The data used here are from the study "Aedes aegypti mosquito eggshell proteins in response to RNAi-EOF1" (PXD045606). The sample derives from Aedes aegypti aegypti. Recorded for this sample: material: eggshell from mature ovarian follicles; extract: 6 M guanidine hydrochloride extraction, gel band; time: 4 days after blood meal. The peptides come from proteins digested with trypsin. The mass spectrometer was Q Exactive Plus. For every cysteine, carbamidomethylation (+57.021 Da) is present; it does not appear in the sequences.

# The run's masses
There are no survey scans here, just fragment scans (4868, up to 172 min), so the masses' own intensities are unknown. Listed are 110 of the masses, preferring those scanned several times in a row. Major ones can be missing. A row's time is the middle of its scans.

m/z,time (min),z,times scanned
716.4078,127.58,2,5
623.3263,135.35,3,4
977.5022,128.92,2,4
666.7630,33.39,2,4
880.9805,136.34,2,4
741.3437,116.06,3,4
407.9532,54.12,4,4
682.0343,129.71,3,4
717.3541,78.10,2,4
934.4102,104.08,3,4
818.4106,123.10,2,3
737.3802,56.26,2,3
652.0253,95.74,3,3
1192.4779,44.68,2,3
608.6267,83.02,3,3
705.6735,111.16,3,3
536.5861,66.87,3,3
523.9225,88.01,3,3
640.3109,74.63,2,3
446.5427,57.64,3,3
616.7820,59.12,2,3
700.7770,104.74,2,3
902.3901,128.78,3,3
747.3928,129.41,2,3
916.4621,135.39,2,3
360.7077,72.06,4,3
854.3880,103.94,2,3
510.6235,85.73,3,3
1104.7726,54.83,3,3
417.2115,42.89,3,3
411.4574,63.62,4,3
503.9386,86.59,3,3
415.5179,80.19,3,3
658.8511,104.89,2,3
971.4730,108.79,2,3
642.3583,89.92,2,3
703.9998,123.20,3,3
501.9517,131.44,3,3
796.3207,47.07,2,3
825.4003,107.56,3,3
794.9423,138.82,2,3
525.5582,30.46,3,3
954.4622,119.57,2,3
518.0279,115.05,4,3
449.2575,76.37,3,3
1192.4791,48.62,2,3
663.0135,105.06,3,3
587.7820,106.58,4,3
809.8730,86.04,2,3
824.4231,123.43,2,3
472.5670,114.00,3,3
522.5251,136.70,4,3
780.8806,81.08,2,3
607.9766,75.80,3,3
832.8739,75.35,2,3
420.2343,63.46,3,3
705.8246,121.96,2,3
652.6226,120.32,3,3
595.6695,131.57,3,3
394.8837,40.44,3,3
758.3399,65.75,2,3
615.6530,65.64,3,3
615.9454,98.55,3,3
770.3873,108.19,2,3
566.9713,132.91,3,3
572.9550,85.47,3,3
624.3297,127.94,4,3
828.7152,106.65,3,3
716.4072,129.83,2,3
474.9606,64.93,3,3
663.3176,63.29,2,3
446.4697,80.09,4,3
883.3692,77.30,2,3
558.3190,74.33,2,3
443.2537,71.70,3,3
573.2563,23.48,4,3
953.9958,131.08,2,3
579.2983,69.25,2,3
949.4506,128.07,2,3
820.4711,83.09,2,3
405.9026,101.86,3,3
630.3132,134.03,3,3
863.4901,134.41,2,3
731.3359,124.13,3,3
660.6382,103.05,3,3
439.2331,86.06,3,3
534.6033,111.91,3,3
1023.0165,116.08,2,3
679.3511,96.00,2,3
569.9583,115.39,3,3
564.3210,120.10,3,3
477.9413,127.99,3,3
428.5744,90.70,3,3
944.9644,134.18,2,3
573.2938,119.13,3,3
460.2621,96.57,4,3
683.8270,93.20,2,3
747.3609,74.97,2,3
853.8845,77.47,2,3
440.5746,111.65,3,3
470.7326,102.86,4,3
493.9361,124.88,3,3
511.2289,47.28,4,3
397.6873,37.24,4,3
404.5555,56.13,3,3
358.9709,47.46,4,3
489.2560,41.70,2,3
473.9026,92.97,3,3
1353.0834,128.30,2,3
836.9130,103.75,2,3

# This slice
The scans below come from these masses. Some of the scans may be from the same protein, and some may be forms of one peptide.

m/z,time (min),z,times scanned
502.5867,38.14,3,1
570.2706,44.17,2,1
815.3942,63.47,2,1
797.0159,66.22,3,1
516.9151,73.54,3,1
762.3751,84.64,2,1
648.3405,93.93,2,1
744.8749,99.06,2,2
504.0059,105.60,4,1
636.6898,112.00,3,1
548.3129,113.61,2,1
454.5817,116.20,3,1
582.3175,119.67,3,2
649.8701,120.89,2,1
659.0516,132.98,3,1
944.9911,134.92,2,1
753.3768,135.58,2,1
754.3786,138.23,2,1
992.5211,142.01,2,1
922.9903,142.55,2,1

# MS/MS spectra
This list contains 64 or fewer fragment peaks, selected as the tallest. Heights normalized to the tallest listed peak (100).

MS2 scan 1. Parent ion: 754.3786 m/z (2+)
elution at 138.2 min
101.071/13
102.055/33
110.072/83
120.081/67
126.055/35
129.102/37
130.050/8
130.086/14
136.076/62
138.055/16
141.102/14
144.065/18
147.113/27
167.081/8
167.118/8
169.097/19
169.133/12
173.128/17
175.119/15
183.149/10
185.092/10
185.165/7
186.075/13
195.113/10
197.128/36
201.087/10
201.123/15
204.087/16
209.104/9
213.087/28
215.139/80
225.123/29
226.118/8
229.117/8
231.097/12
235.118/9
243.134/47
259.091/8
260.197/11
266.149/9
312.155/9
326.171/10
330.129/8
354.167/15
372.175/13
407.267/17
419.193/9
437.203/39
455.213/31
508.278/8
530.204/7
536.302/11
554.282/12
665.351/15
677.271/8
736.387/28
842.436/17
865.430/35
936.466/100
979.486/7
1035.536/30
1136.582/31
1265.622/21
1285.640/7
Match: ELETVAEAEEFLK
Est. probability: 0.99
Peak annotations:
ion	m/z
y1	147.113
y2	260.197
y3	407.267
y4	536.302
y5	665.351
y6	736.387
y7	865.430
y8	936.466
y9	1035.536
y10	1136.582
y11	1265.622
b2	243.134
b3	372.175
y1-H2O	129.102
y1-NH3	130.086
b2-H2O	225.123
b3-H2O	354.167
b4-H2O	455.213
b5-H2O	554.282
a1	102.055
a2	215.139
int TV-CO	173.128
int AE	201.087
int TV	201.123
int ET-H2O	213.087
int ET	231.097
int EE	259.091
int EAE	330.129
immonium F	120.081

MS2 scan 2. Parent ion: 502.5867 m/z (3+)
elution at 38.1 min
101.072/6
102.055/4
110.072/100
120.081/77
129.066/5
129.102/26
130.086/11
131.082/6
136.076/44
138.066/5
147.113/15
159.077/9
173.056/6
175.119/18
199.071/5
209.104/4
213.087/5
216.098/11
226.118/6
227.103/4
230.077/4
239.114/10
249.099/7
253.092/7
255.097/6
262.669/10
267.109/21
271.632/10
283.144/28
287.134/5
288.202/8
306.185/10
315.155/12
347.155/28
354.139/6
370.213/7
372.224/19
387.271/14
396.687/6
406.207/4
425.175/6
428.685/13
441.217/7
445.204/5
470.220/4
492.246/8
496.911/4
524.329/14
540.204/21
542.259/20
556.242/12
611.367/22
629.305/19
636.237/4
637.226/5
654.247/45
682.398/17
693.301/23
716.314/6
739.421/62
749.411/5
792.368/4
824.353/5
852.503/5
Match: HESADNLGASHVLR
Est. probability: 0.99
Peak annotations:
ion	m/z
y1	175.119
y2	288.202
y3	387.271
y4	524.329
y4++	262.669
y5	611.367
y5++	306.185
y6	682.398
y7	739.421
y7++	370.213
y8	852.503
b2	267.109
b3	354.139
b4	425.175
b5	540.204
b6	654.247
b8	824.353
b2-H2O	249.099
b6-H2O	636.237
b6-NH3	637.226
a2	239.114
precursor-NH3+++	496.911
int GA-CO	101.072
int GA	129.066
int SA-CO	131.082
int SA	159.077
int GAS	216.098
int DN	230.077
immonium E	102.055
immonium H	110.072

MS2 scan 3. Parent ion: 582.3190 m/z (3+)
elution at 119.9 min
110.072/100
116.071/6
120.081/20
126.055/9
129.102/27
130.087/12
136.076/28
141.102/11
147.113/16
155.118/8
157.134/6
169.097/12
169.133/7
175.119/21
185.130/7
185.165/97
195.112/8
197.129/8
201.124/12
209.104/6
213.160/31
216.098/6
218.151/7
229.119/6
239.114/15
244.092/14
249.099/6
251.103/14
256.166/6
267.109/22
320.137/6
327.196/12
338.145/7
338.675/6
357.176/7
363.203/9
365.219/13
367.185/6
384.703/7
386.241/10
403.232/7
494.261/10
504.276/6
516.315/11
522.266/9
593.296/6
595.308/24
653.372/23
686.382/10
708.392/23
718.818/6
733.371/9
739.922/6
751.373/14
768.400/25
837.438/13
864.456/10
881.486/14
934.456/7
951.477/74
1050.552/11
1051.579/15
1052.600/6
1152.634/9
Match: HEALAATGLIDHLIDR
Est. probability: 0.90
Peak annotations:
ion	m/z
y1	175.119
y3	403.232
y4	516.315
y5	653.372
y6	768.400
y6++	384.703
y7	881.486
y9	1051.579
y10	1152.634
y14++	739.922
b2	267.109
b3	338.145
b5	522.266
b6	593.296
b8	751.373
b9	864.456
b2-H2O	249.099
b3-H2O	320.137
b7-H2O++	338.675
b8-H2O	733.371
b8-H2O++	367.185
a2	239.114
int ALA	256.166
immonium H	110.072

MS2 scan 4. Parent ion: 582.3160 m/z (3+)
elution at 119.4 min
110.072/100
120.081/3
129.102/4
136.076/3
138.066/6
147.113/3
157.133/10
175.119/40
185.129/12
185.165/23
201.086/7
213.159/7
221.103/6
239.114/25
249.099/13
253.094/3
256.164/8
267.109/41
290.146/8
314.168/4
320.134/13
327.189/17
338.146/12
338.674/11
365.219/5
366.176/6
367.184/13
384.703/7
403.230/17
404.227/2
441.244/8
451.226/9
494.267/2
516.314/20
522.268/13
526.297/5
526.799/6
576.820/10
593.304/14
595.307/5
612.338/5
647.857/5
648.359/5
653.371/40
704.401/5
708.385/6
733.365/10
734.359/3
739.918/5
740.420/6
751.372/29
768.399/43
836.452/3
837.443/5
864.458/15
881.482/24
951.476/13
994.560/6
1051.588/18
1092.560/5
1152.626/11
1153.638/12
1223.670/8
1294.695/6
Same precursor as scan 3. Shared peaks include scan 3's y4, y5, y6, y6++, y7, y9, y10 and y14++.
Match: HEALAATGLIDHLIDR
Est. probability: 0.99
Peak annotations:
ion	m/z
y1	175.119
y2	290.146
y3	403.230
y4	516.314
y5	653.371
y5++	327.189
y6	768.399
y6++	384.703
y7	881.482
y7++	441.244
y8	994.560
y9	1051.588
y9++	526.297
y10	1152.626
y10++	576.820
y11	1223.670
y11++	612.338
y12	1294.695
y12++	647.857
y13++	704.401
y14++	739.918
b2	267.109
b3	338.146
b4	451.226
b5	522.268
b6	593.304
b8	751.372
b9	864.458
b11	1092.560
b2-H2O	249.099
b3-H2O	320.134
b7-H2O++	338.674
b8-H2O	733.365
b8-H2O++	367.184
a2	239.114
a5	494.267
int AL-CO	157.133
int AL	185.129
int EA	201.086
int DH	253.094
int ALA	256.164
int EAL	314.168
int IDH	366.176
immonium H	110.072
y9++ isotope	526.799
y12++ isotope	648.359
y14++ isotope	740.420
y10 isotope	1153.638

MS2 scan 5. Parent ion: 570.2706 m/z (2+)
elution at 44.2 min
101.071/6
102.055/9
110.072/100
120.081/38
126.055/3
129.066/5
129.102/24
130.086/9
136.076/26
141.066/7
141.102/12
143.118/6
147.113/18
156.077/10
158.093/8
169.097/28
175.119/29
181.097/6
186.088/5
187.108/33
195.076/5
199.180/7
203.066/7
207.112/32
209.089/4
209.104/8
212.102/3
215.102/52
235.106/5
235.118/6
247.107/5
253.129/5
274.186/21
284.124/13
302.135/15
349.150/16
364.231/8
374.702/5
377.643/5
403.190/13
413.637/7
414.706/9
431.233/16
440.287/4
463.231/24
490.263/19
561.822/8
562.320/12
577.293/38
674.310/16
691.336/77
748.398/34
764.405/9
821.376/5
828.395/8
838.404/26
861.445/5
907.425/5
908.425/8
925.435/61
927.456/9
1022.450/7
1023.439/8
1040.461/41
Match: VDSFNSSEVR
Est. probability: 0.99
Peak annotations:
ion	m/z
y1	175.119
y2	274.186
y4	490.263
y5	577.293
y6	691.336
y7	838.404
y8	925.435
y9	1040.461
b2	215.102
b3	302.135
y1-NH3	158.093
y6-NH3	674.310
y7-NH3	821.376
y8-H2O	907.425
y9-H2O	1022.450
y9-NH3	1023.439
b3-H2O	284.124
a2	187.108
int DS	203.066
int SF-CO	207.112
int SF	235.106
int SFN	349.150
immonium E	102.055
immonium F	120.081

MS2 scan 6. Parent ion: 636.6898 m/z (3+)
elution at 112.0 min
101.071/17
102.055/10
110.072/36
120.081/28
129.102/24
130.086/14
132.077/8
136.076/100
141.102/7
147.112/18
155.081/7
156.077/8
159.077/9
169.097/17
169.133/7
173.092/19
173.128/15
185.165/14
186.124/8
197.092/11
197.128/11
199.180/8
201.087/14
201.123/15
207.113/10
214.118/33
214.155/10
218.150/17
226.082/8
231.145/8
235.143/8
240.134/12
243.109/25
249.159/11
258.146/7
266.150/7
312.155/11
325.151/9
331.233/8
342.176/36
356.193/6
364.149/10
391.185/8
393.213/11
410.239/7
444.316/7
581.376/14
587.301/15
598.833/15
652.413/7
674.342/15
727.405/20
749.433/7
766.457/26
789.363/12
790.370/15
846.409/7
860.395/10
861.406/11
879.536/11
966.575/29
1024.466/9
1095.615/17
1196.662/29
Match: VNQIGTVTESINAHLLAK
Est. probability: 0.99
Peak annotations:
ion	m/z
y1	147.112
y2	218.150
y3	331.233
y4	444.316
y5	581.376
y6	652.413
y7	766.457
y8	879.536
y9	966.575
y10	1095.615
y11	1196.662
y11++	598.833
y14++	727.405
b2	214.118
b3	342.176
y1-H2O	129.102
y1-NH3	130.086
y2-NH3	201.123
y7-NH3	749.433
b2-NH3	197.092
b3-NH3	325.151
a2	186.124
int GT	159.077
int GTV-H2O	240.134
int NQ	243.109
int GTV	258.146
int NQI	356.193
immonium Q	101.071
immonium E	102.055
immonium H	110.072
Probable second peptide in the scan: AEYVFTTAYADSPVDEK [z=3] - b2 201.087, b3 364.149, y5 587.301, y7 789.363, y8 860.395

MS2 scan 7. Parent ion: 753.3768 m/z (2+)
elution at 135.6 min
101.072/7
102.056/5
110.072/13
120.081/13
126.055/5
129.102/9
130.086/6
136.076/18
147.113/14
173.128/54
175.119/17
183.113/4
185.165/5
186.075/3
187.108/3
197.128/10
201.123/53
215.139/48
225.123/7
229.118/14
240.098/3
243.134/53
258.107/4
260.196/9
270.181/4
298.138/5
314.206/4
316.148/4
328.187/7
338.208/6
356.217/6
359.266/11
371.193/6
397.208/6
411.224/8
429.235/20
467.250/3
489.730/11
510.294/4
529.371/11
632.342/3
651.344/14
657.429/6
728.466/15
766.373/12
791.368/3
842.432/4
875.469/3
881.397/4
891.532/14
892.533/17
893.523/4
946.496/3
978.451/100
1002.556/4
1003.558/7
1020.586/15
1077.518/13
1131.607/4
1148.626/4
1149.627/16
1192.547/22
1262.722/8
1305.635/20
Match: TVIDVPDDFLTDR
Est. probability: 0.99
Peak annotations:
ion	m/z
y1	175.119
y5	651.344
y6	766.373
y7	881.397
y8	978.451
y8++	489.730
y9	1077.518
y10	1192.547
y11	1305.635
b2	201.123
b3	314.206
b4	429.235
b2-H2O	183.113
b4-H2O	411.224
b5-H2O	510.294
a2	173.128
int VP	197.128
int LT	215.139
int ID	229.118
int VID	328.187
immonium F	120.081
Probable second peptide in the scan: ELLEQYAQGIVIK [z=2] - y1 147.113, b2 243.134, y2 260.196, b3 356.217, y3 359.266, y5 529.371, y6 657.429, y7 728.466, y8 891.532, y10 1148.626

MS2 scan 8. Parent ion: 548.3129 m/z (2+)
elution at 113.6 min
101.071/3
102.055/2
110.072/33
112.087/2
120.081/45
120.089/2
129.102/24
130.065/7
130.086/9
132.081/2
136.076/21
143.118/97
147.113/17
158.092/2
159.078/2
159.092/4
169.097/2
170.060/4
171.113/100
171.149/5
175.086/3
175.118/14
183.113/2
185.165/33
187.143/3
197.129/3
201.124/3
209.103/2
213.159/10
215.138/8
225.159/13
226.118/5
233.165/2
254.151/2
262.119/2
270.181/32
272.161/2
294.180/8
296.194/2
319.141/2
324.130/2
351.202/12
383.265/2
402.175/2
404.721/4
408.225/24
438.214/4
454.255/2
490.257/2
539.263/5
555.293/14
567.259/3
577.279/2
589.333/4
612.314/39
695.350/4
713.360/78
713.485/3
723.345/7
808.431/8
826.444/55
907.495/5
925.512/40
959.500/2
Match: AVVLTGFGGFK
Est. probability: 0.99
Peak annotations:
ion	m/z
y1	147.113
y2	294.180
y3	351.202
y4	408.225
y5	555.293
y6	612.314
y7	713.360
y8	826.444
y9	925.512
b2	171.113
b3	270.181
b4	383.265
y1-H2O	129.102
y1-NH3	130.086
y7-H2O	695.350
y8-H2O	808.431
y8-H2O++	404.721
y9-H2O	907.495
y9-H2O++	454.255
a2	143.118
int VL-CO	185.165
int LT-CO	187.143
int LT-H2O	197.129
int VL	213.159
int LT	215.138
int LTG-H2O	254.151
int GFG	262.119
int LTG	272.161
int GFGG	319.141
immonium F	120.081

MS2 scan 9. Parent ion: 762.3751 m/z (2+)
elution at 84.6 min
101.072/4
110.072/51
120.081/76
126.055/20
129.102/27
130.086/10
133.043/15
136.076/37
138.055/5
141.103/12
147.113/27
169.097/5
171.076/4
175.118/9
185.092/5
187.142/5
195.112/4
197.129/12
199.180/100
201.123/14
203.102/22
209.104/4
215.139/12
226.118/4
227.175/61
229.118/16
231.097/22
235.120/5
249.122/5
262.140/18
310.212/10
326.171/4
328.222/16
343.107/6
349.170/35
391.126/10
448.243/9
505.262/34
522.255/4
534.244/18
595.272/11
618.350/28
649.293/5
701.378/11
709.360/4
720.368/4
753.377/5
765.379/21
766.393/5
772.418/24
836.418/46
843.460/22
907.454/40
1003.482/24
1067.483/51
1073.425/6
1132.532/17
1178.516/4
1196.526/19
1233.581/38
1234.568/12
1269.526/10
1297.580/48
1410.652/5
Match: ILTECAAM[+15.9949]LGVSDK
Est. probability: 0.99
Peak annotations:
ion	m/z
y1	147.113
y2	262.140
y3	349.170
y4	448.243
y5	505.262
y6	618.350
y7	765.379
y8	836.418
y9	907.454
y10	1067.483
y10++	534.244
y11	1196.526
y12	1297.580
y12++	649.293
y13	1410.652
b2	227.175
b3	328.222
y1-H2O	129.102
y1-NH3	130.086
y7-CH4SO	701.378
y8-CH4SO	772.418
y9-CH4SO	843.460
y10-CH4SO	1003.482
y11-CH4SO	1132.532
y11-H2O	1178.516
y12-CH4SO	1233.581
b3-H2O	310.212
a2	199.180
precursor-H2O++	753.377
int LT-CO	187.142
int LT-H2O	197.129
int TE-CO	203.102
int LT	215.139
int TE	231.097
int TEC	391.126
immonium C(cam)	133.043

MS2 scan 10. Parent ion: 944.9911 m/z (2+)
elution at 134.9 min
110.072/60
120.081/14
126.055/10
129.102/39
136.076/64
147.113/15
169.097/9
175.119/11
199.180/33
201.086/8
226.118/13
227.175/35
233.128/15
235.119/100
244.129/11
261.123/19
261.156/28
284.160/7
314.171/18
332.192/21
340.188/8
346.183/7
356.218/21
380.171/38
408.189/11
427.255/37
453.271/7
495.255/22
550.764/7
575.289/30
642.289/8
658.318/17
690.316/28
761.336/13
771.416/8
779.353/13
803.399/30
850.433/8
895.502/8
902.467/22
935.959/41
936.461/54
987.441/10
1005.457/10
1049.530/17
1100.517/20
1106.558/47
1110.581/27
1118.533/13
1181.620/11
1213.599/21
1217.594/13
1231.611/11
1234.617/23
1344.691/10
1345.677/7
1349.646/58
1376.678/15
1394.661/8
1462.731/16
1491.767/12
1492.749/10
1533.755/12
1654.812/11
Match: ILEAIDQGFVLDTQGNR
Est. probability: 0.99
Peak annotations:
ion	m/z
y1	175.119
y3	346.183
y5	575.289
y6	690.316
y7	803.399
y8	902.467
y9	1049.530
y10	1106.558
y11	1234.617
y12	1349.646
y13	1462.731
y14	1533.755
b2	227.175
b3	356.218
b4	427.255
y11-NH3	1217.594
a2	199.180
int LEA	314.171
immonium F	120.081
Probable second peptide in the scan: HPYFYAPELLYYANK [z=2] - y1 147.113, b2 235.119, y2 261.156, y3 332.192, y4 495.255, y5 658.318, b6 779.353, y9 1110.581, b9 1118.533, y10 1181.620, b10 1231.611, y11 1344.691, y13 1654.812

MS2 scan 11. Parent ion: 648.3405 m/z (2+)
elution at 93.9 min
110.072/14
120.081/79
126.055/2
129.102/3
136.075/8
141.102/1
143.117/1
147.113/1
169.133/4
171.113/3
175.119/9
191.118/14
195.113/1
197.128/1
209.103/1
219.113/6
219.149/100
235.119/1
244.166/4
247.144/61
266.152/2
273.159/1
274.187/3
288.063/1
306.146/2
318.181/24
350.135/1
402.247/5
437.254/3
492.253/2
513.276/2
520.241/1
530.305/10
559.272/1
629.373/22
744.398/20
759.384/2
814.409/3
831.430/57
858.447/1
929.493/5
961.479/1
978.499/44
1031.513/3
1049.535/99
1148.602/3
Match: FVAFSDVQQVR
Est. probability: 0.99
Peak annotations:
ion	m/z
y1	175.119
y2	274.187
y3	402.247
y4	530.305
y5	629.373
y6	744.398
y7	831.430
y8	978.499
y9	1049.535
y10	1148.602
b2	247.144
b3	318.181
y4-NH3	513.276
y7-NH3	814.409
y8-NH3	961.479
a2	219.149
int VA-CO	143.117
int VA	171.113
int AF-CO	191.118
int AF	219.113
int AFS	306.146
int FSD	350.135
immonium F	120.081

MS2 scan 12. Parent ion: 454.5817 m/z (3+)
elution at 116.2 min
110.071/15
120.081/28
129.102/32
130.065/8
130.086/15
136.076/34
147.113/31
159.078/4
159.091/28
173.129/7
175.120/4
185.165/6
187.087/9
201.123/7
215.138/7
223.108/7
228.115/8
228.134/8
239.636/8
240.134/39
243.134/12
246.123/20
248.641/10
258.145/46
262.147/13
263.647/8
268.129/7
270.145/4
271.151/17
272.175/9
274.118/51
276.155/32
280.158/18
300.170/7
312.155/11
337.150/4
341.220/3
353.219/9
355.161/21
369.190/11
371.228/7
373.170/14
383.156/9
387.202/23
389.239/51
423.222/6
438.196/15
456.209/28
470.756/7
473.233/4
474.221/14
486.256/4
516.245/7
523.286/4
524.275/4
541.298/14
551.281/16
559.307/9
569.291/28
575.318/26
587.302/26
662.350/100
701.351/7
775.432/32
Match: EKDTIISWLEK
Est. probability: 0.99
Peak annotations:
ion	m/z
y1	147.113
y2	276.155
y3	389.239
y4	575.318
y5	662.350
y6	775.432
b2	258.145
b3	373.170
b3++	187.087
b4	474.221
b5	587.302
y1-H2O	129.102
y1-NH3	130.086
y3-H2O	371.228
b2-H2O	240.134
b3-H2O	355.161
b4-H2O	456.209
b5-H2O	569.291
a5	559.307
int IS-CO	173.129
int IS	201.123
int TI	215.138
int LE	243.134
int SW-CO	246.123
int WL-CO	272.175
int SW	274.118
int WL	300.170
int ISW-H2O	369.190
int ISW	387.202
int SWLE	516.245
immonium W	159.091

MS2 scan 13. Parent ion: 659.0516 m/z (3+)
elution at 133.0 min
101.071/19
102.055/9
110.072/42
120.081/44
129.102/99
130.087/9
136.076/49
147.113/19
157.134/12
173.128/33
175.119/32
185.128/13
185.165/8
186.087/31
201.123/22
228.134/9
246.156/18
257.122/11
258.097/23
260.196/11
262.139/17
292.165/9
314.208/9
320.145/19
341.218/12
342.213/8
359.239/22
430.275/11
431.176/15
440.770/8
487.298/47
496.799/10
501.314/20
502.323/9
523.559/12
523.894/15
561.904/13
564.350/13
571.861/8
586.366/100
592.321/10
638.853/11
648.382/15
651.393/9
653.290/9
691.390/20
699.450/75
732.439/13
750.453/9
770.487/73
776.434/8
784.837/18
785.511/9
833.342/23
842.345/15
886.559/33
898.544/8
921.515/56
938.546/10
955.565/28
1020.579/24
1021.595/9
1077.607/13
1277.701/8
Match: SILLHSVGGGVGQAIVQLAR
Est. probability: 0.99
Peak annotations:
ion	m/z
y1	175.119
y2	246.156
y3	359.239
y4	487.298
y5	586.366
y6	699.450
y7	770.487
y8	898.544
y9	955.565
b2	201.123
b3	314.208
b5	564.350
b7	750.453
b10	921.515
b11	1020.579
b12	1077.607
b14++	638.853
y3-NH3	342.213
y9-NH3	938.546
b7-H2O	732.439
a2	173.128
int AI-CO	157.134
int AI	185.128
int GQ	186.087
int VQ	228.134
int GQA	257.122
int IVQ	341.218
immonium Q	101.071
immonium H	110.072

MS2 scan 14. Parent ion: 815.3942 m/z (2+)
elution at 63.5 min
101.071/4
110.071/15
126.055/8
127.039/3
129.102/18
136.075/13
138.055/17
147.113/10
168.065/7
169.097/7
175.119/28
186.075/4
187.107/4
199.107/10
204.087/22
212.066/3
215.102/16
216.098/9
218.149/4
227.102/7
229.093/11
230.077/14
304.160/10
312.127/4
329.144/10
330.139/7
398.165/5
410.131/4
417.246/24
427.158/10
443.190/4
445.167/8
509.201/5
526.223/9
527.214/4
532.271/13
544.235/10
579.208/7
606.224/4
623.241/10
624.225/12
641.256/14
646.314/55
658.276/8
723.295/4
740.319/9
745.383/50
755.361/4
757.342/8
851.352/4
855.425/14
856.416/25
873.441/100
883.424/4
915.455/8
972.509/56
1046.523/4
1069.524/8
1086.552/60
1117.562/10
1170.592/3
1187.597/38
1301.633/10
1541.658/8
Match: VDNNTNVQVNDLER
Est. probability: 0.99
Peak annotations:
ion	m/z
y1	175.119
y2	304.160
y3	417.246
y4	532.271
y5	646.314
y6	745.383
y7	873.441
y8	972.509
y9	1086.552
y10	1187.597
y11	1301.633
b2	215.102
b3	329.144
b4	443.190
b5	544.235
b6	658.276
b7	757.342
y7-H2O	855.425
y7-NH3	856.416
y9-NH3	1069.524
b5-H2O	526.223
b5-NH3	527.214
b6-NH3	641.256
b7-NH3	740.319
a2	187.107
int NT	216.098
int NN	229.093
int DN	230.077
int NNT-H2O	312.127
int NNT	330.139
int DNNT	445.167
immonium Q	101.071

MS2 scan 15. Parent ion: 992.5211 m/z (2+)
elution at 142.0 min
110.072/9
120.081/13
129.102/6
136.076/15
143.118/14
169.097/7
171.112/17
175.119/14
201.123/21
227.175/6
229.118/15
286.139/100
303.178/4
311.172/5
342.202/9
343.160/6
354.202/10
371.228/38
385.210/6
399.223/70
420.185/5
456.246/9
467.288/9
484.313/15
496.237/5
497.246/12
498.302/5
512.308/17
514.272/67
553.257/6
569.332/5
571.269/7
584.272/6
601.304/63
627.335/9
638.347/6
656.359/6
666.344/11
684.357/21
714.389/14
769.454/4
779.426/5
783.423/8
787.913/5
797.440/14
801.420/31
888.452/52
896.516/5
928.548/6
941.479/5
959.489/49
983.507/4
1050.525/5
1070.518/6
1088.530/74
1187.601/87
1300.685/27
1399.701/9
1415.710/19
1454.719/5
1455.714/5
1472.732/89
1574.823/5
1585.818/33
Match: GIDILGDIVEASSLSPNQR
Est. probability: 0.99
Peak annotations:
ion	m/z
y1	175.119
y2	303.178
y4	514.272
y5	601.304
y6	714.389
y7	801.420
y8	888.452
y9	959.489
y10	1088.530
y11	1187.601
y12	1300.685
y13	1415.710
y14	1472.732
y15	1585.818
b2	171.112
b3	286.139
b4	399.223
b5	512.308
b6	569.332
b7	684.357
b8	797.440
b9	896.516
y4-NH3	497.246
y5-NH3	584.272
y9-H2O	941.479
y10-H2O	1070.518
y14-H2O	1454.719
y14-NH3	1455.714
b7-H2O	666.344
b8-H2O	779.426
a2	143.118
a4	371.228
a5	484.313
a7	656.359
precursor-H2O++	983.507
int SL	201.123
int IL	227.175
int ID	229.118
int IDI	342.202
int GDIV	385.210

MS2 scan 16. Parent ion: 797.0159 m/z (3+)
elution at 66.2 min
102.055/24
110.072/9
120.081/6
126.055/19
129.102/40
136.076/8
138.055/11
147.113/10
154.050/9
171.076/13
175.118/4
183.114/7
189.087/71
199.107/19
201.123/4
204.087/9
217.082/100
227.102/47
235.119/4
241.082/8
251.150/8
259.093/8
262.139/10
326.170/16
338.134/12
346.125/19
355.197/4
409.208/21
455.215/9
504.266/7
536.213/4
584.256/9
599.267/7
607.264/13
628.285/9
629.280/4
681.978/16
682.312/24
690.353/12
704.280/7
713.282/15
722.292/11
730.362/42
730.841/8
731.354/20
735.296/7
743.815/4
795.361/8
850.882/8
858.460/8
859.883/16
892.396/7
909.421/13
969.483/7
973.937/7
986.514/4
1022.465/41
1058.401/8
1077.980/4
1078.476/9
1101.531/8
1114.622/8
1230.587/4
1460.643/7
Match: SEEPEVEETEEDQKPEKDEL
Est. probability: 0.99
Peak annotations:
ion	m/z
y4	504.266
y6	730.362
y7	858.460
y8	986.514
y10	1230.587
y12++	730.841
y13++	795.361
y14++	859.883
y15++	909.421
y16++	973.937
y17++	1022.465
y17+++	681.978
b2	217.082
b3	346.125
y8-NH3	969.483
y14-H2O++	850.882
y18-H2O++	1077.980
y18-NH3++	1078.476
a2	189.087
int EP-CO	199.107
int EP	227.102
int EE-H2O	241.082
int EE	259.093
int PEV	326.170
int KPE	355.197
int EPEV	455.215
int PEVEE	584.256
int PEKDE	599.267
immonium E	102.055
y17+++ isotope	682.312

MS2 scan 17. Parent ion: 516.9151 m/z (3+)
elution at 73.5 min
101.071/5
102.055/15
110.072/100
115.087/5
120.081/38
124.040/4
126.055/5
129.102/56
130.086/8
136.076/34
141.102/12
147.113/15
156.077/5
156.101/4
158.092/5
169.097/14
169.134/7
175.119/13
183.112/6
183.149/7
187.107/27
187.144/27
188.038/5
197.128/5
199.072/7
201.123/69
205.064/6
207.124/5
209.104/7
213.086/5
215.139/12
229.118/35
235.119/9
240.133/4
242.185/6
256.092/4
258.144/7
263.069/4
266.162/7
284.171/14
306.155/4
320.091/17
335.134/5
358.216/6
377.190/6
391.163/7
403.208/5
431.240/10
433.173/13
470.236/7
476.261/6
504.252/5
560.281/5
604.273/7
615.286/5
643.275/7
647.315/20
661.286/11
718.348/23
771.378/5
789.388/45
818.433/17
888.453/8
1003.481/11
Match: VEIGM[+15.9949]DVAASEFHK
Est. probability: 0.99
Peak annotations:
ion	m/z
y1	147.113
y2	284.171
y3	431.240
y4	560.281
y5	647.315
y6	718.348
y7	789.388
y8	888.453
y9	1003.481
y11++	604.273
b2	229.118
b6	661.286
y1-H2O	129.102
y1-NH3	130.086
y2-H2O	266.162
y7-H2O	771.378
b6-H2O	643.275
a2	201.123
int GM[+15.9949]	205.064
int M[+15.9949]D	263.069
int GM[+15.9949]D	320.091
int IGM[+15.9949]D	433.173
immonium E	102.055
immonium H	110.072
immonium F	120.081

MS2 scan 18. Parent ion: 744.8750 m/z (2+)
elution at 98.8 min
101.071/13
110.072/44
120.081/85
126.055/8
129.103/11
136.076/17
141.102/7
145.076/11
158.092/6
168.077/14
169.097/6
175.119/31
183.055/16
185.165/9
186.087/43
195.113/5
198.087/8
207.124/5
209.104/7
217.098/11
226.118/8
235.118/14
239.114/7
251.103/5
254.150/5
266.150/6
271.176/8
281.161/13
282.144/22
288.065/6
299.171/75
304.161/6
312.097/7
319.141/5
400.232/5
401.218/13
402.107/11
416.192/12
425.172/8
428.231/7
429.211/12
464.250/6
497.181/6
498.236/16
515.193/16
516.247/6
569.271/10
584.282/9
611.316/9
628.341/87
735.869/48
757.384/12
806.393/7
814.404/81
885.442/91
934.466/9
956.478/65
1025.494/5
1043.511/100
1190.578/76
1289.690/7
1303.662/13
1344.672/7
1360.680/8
Match: QGLFSAAGEPNLER
Est. probability: 0.99
Peak annotations:
ion	m/z
y1	175.119
y2	304.161
y5	628.341
y6	757.384
y7	814.404
y8	885.442
y9	956.478
y10	1043.511
y11	1190.578
y12	1303.662
y13	1360.680
b2	186.087
b3	299.171
y5-NH3	611.316
y10-H2O	1025.494
b2-H2O	168.077
b3-H2O	281.161
b3-NH3	282.144
b4-H2O	428.231
b4-NH3	429.211
b5-NH3	516.247
a1	101.071
a2	158.092
a3	271.176
precursor-H2O++	735.869
immonium F	120.081

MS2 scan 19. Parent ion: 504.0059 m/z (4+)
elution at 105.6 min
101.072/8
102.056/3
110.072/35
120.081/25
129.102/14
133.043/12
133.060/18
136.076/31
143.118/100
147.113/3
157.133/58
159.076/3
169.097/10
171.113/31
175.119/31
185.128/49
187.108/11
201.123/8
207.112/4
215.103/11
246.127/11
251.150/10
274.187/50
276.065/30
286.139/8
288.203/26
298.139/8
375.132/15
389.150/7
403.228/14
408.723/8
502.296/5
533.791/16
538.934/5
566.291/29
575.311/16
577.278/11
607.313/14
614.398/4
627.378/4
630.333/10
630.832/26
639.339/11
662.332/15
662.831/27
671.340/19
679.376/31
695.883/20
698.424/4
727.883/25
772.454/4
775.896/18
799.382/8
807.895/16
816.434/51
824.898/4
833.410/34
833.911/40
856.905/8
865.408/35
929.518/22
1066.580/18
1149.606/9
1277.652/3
Match: IAVDCLQM[+15.9949]HLHLYEVR
Est. probability: 0.99
Peak annotations:
ion	m/z
y1	175.119
y2	274.187
y3	403.228
y4	566.291
y5	679.376
y6	816.434
y6++	408.723
y7	929.518
y8	1066.580
y8++	533.791
y9++	607.313
y10++	671.340
y11++	727.883
y12++	807.895
y12+++	538.934
y13++	865.408
y13+++	577.278
b2	185.128
y9-CH4SO++	575.311
y10-CH4SO++	639.339
y10-H2O++	662.332
y10-NH3++	662.831
y11-CH4SO++	695.883
y12-CH4SO++	775.896
y12-NH3++	799.382
y13-CH4SO++	833.410
y13-NH3++	856.905
a2	157.133
int AV-CO	143.118
int AV	171.113
int VD-CO	187.108
int VD	215.103
int HL	251.150
int DC	276.065
int AVD	286.139
int VDC	375.132
int DCL	389.150
immonium Q	101.072
immonium E	102.056
immonium H	110.072
immonium C(cam)	133.043
immonium Y	136.076
y13-CH4SO++ isotope	833.911

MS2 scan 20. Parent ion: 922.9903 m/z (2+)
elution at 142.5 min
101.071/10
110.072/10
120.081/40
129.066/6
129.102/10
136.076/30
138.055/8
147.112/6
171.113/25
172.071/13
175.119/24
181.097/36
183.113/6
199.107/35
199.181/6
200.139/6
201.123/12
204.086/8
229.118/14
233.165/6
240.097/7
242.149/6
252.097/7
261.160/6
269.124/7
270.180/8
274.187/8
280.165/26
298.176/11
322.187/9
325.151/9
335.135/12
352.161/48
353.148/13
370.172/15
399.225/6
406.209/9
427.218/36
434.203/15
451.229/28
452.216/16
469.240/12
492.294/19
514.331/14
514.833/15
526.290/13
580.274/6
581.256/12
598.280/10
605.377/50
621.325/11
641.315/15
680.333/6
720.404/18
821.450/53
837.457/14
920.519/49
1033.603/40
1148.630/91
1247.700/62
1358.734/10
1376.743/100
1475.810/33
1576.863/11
Match: GNPTVEVDLVTDLGLFR
Est. probability: 0.99
Peak annotations:
ion	m/z
y1	175.119
y2	322.187
y4	492.294
y5	605.377
y6	720.404
y7	821.450
y8	920.519
y9	1033.603
y10	1148.630
y11	1247.700
y12	1376.743
y13	1475.810
y14	1576.863
y15++	837.457
b2	172.071
b3	269.124
b4	370.172
b5	469.240
b6	598.280
y12-H2O	1358.734
b3-NH3	252.097
b4-H2O	352.161
b4-NH3	353.148
b5-H2O	451.229
b5-NH3	452.216
b6-H2O	580.274
b6-NH3	581.256
int LG	171.113
int PT-H2O	181.097
int TV-H2O	183.113
int PT	199.107
int TV	201.123
int VE	229.118
int LF-CO	233.165
int LF	261.160
int PTV-H2O	280.165
int PTV	298.176
int DLGL	399.225
int PTVE	427.218
int PTVEV	526.290
int PTVEVD	641.315
immonium F	120.081

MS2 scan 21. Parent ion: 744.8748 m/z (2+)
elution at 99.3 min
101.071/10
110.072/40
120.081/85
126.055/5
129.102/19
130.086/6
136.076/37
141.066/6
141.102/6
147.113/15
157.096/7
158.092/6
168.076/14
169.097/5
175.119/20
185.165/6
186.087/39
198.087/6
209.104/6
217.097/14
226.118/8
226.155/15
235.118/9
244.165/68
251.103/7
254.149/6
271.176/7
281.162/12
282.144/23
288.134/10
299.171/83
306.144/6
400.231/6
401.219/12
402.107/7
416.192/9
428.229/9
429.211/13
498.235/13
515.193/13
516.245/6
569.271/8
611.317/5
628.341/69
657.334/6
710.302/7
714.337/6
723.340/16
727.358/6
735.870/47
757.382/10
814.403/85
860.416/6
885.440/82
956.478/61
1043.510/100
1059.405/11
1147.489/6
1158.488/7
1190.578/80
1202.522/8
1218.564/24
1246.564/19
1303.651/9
The same precursor as scan 18. Shared peaks include that scan's y5, y6, y7, y8, y9, y10, y11 and y12.
Match: QGLFSAAGEPNLER
Est. probability: 0.99
Peak annotations:
ion	m/z
y1	175.119
y5	628.341
y6	757.382
y7	814.403
y8	885.440
y9	956.478
y10	1043.510
y11	1190.578
y12	1303.651
b2	186.087
b3	299.171
y5-NH3	611.317
b2-H2O	168.076
b3-H2O	281.162
b3-NH3	282.144
b4-H2O	428.229
b4-NH3	429.211
b5-NH3	516.245
b7-H2O	657.334
a1	101.071
a2	158.092
a3	271.176
precursor-H2O++	735.870
int FSA-H2O	288.134
int FSA	306.144
immonium F	120.081

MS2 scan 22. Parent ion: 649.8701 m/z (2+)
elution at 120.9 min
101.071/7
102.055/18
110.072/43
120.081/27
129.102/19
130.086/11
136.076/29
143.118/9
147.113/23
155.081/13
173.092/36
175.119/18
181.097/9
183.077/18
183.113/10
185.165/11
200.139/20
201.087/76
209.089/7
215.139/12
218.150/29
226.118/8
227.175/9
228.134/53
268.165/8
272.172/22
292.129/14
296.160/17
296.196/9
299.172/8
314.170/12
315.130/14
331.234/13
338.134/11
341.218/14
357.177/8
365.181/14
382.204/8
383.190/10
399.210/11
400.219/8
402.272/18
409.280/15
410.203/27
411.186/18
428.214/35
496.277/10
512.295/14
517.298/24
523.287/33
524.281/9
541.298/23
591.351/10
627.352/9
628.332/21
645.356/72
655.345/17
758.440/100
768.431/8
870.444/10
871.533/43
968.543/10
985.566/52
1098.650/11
Match: EALNLIQDAIAK
Est. probability: 0.99
Peak annotations:
ion	m/z
y1	147.113
y2	218.150
y3	331.234
y4	402.272
y5	517.298
y6	645.356
y7	758.440
y9	985.566
y10	1098.650
b2	201.087
b3	314.170
b4	428.214
b5	541.298
y1-H2O	129.102
y1-NH3	130.086
y2-H2O	200.139
y6-NH3	628.332
y9-NH3	968.543
b2-H2O	183.077
b3-H2O	296.160
b4-H2O	410.203
b4-NH3	411.186
b5-H2O	523.287
a1	102.055
a2	173.092
a4	400.219
int LI	227.175
int LN	228.134
int ALN	299.172
int QDA	315.130
int LNL	341.218
int IQD	357.177
immonium Q	101.071

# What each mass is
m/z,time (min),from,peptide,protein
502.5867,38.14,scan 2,HESADNLGASHVLR,AAEL005269-PA (A6KVB8)
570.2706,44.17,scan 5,VDSFNSSEVR,AAEL005269-PA (A6KVB8)
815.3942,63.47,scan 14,VDNNTNVQVNDLER,PPO10
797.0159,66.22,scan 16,SEEPEVEETEEDQKPEKDEL,Protein disulfide-isomerase (Q1HR78)
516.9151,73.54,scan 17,VEIGM[+15.9949]DVAASEFHK,Enolase (Q17KK5)
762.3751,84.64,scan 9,ILTECAAM[+15.9949]LGVSDK,AAEL010874-PA (Q16RQ8)
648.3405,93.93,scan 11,FVAFSDVQQVR,AAEL010874-PA (Q16RQ8)
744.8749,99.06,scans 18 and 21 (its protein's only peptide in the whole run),QGLFSAAGEPNLER,Uncharacterized protein (A0A6I8U9H1) (rests on one peptide)
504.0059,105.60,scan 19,IAVDCLQM[+15.9949]HLHLYEVR,AAEL010874-PA (Q16RQ8)
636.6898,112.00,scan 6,VNQIGTVTESINAHLLAK,Enolase (Q17KK5)
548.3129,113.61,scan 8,AVVLTGFGGFK,Enoyl reductase (ER) domain-containing protein (A0A6I8TU49)
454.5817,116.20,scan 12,EKDTIISWLEK,Protein disulfide-isomerase (Q1HR78)
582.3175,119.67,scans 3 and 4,HEALAATGLIDHLIDR,Enoyl reductase (ER) domain-containing protein (A0A6I8TU49)
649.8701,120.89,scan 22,EALNLIQDAIAK,Enolase (Q17KK5)
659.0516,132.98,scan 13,SILLHSVGGGVGQAIVQLAR,Enoyl reductase (ER) domain-containing protein (A0A6I8TU49)
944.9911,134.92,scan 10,ILEAIDQGFVLDTQGNR,PPO10
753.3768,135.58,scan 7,TVIDVPDDFLTDR,PPO10
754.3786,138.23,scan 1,ELETVAEAEEFLK,Protein disulfide-isomerase (Q1HR78)
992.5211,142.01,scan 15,GIDILGDIVEASSLSPNQR,PPO10
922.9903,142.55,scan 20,GNPTVEVDLVTDLGLFR,Enolase (Q17KK5)

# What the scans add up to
- Scans 1, 12 and 16: 3 peptides of Protein disulfide-isomerase (5565441, Q1HR78). These scans cover residues 123-133, 141-153 and 475-494 of its 494 residues.
- Scans 2 and 5: 2 peptides of AAEL005269-PA (AaeL_AAEL005269, A6KVB8). These scans cover residues 68-81 and 244-253 of its 441 residues.
- Scans 3, 4, 8 and 13: 3 peptides of Enoyl reductase (ER) domain-containing protein (5573673, A0A6I8TU49). These scans cover residues 74-84, 213-232 and 248-263 of its 498 residues.
- Scans 6, 17, 20 and 22: 4 peptides of Enolase (AaeL_AAEL001668, Q17KK5). These scans cover residues 16-32, 222-233, 240-253 and 345-362 of its 433 residues.
- Scans 7, 10, 14 and 15: 4 peptides of AAEL011764-PA (PPO10, Q16P45). These scans cover residues 27-39, 298-311, 316-332 and 340-358 of its 689 residues.
- Scans 9, 11 and 19: 3 peptides of AAEL010874-PA (AaeL_AAEL010874, Q16RQ8). These scans cover residues 136-160 and 240-255 of its 299 residues.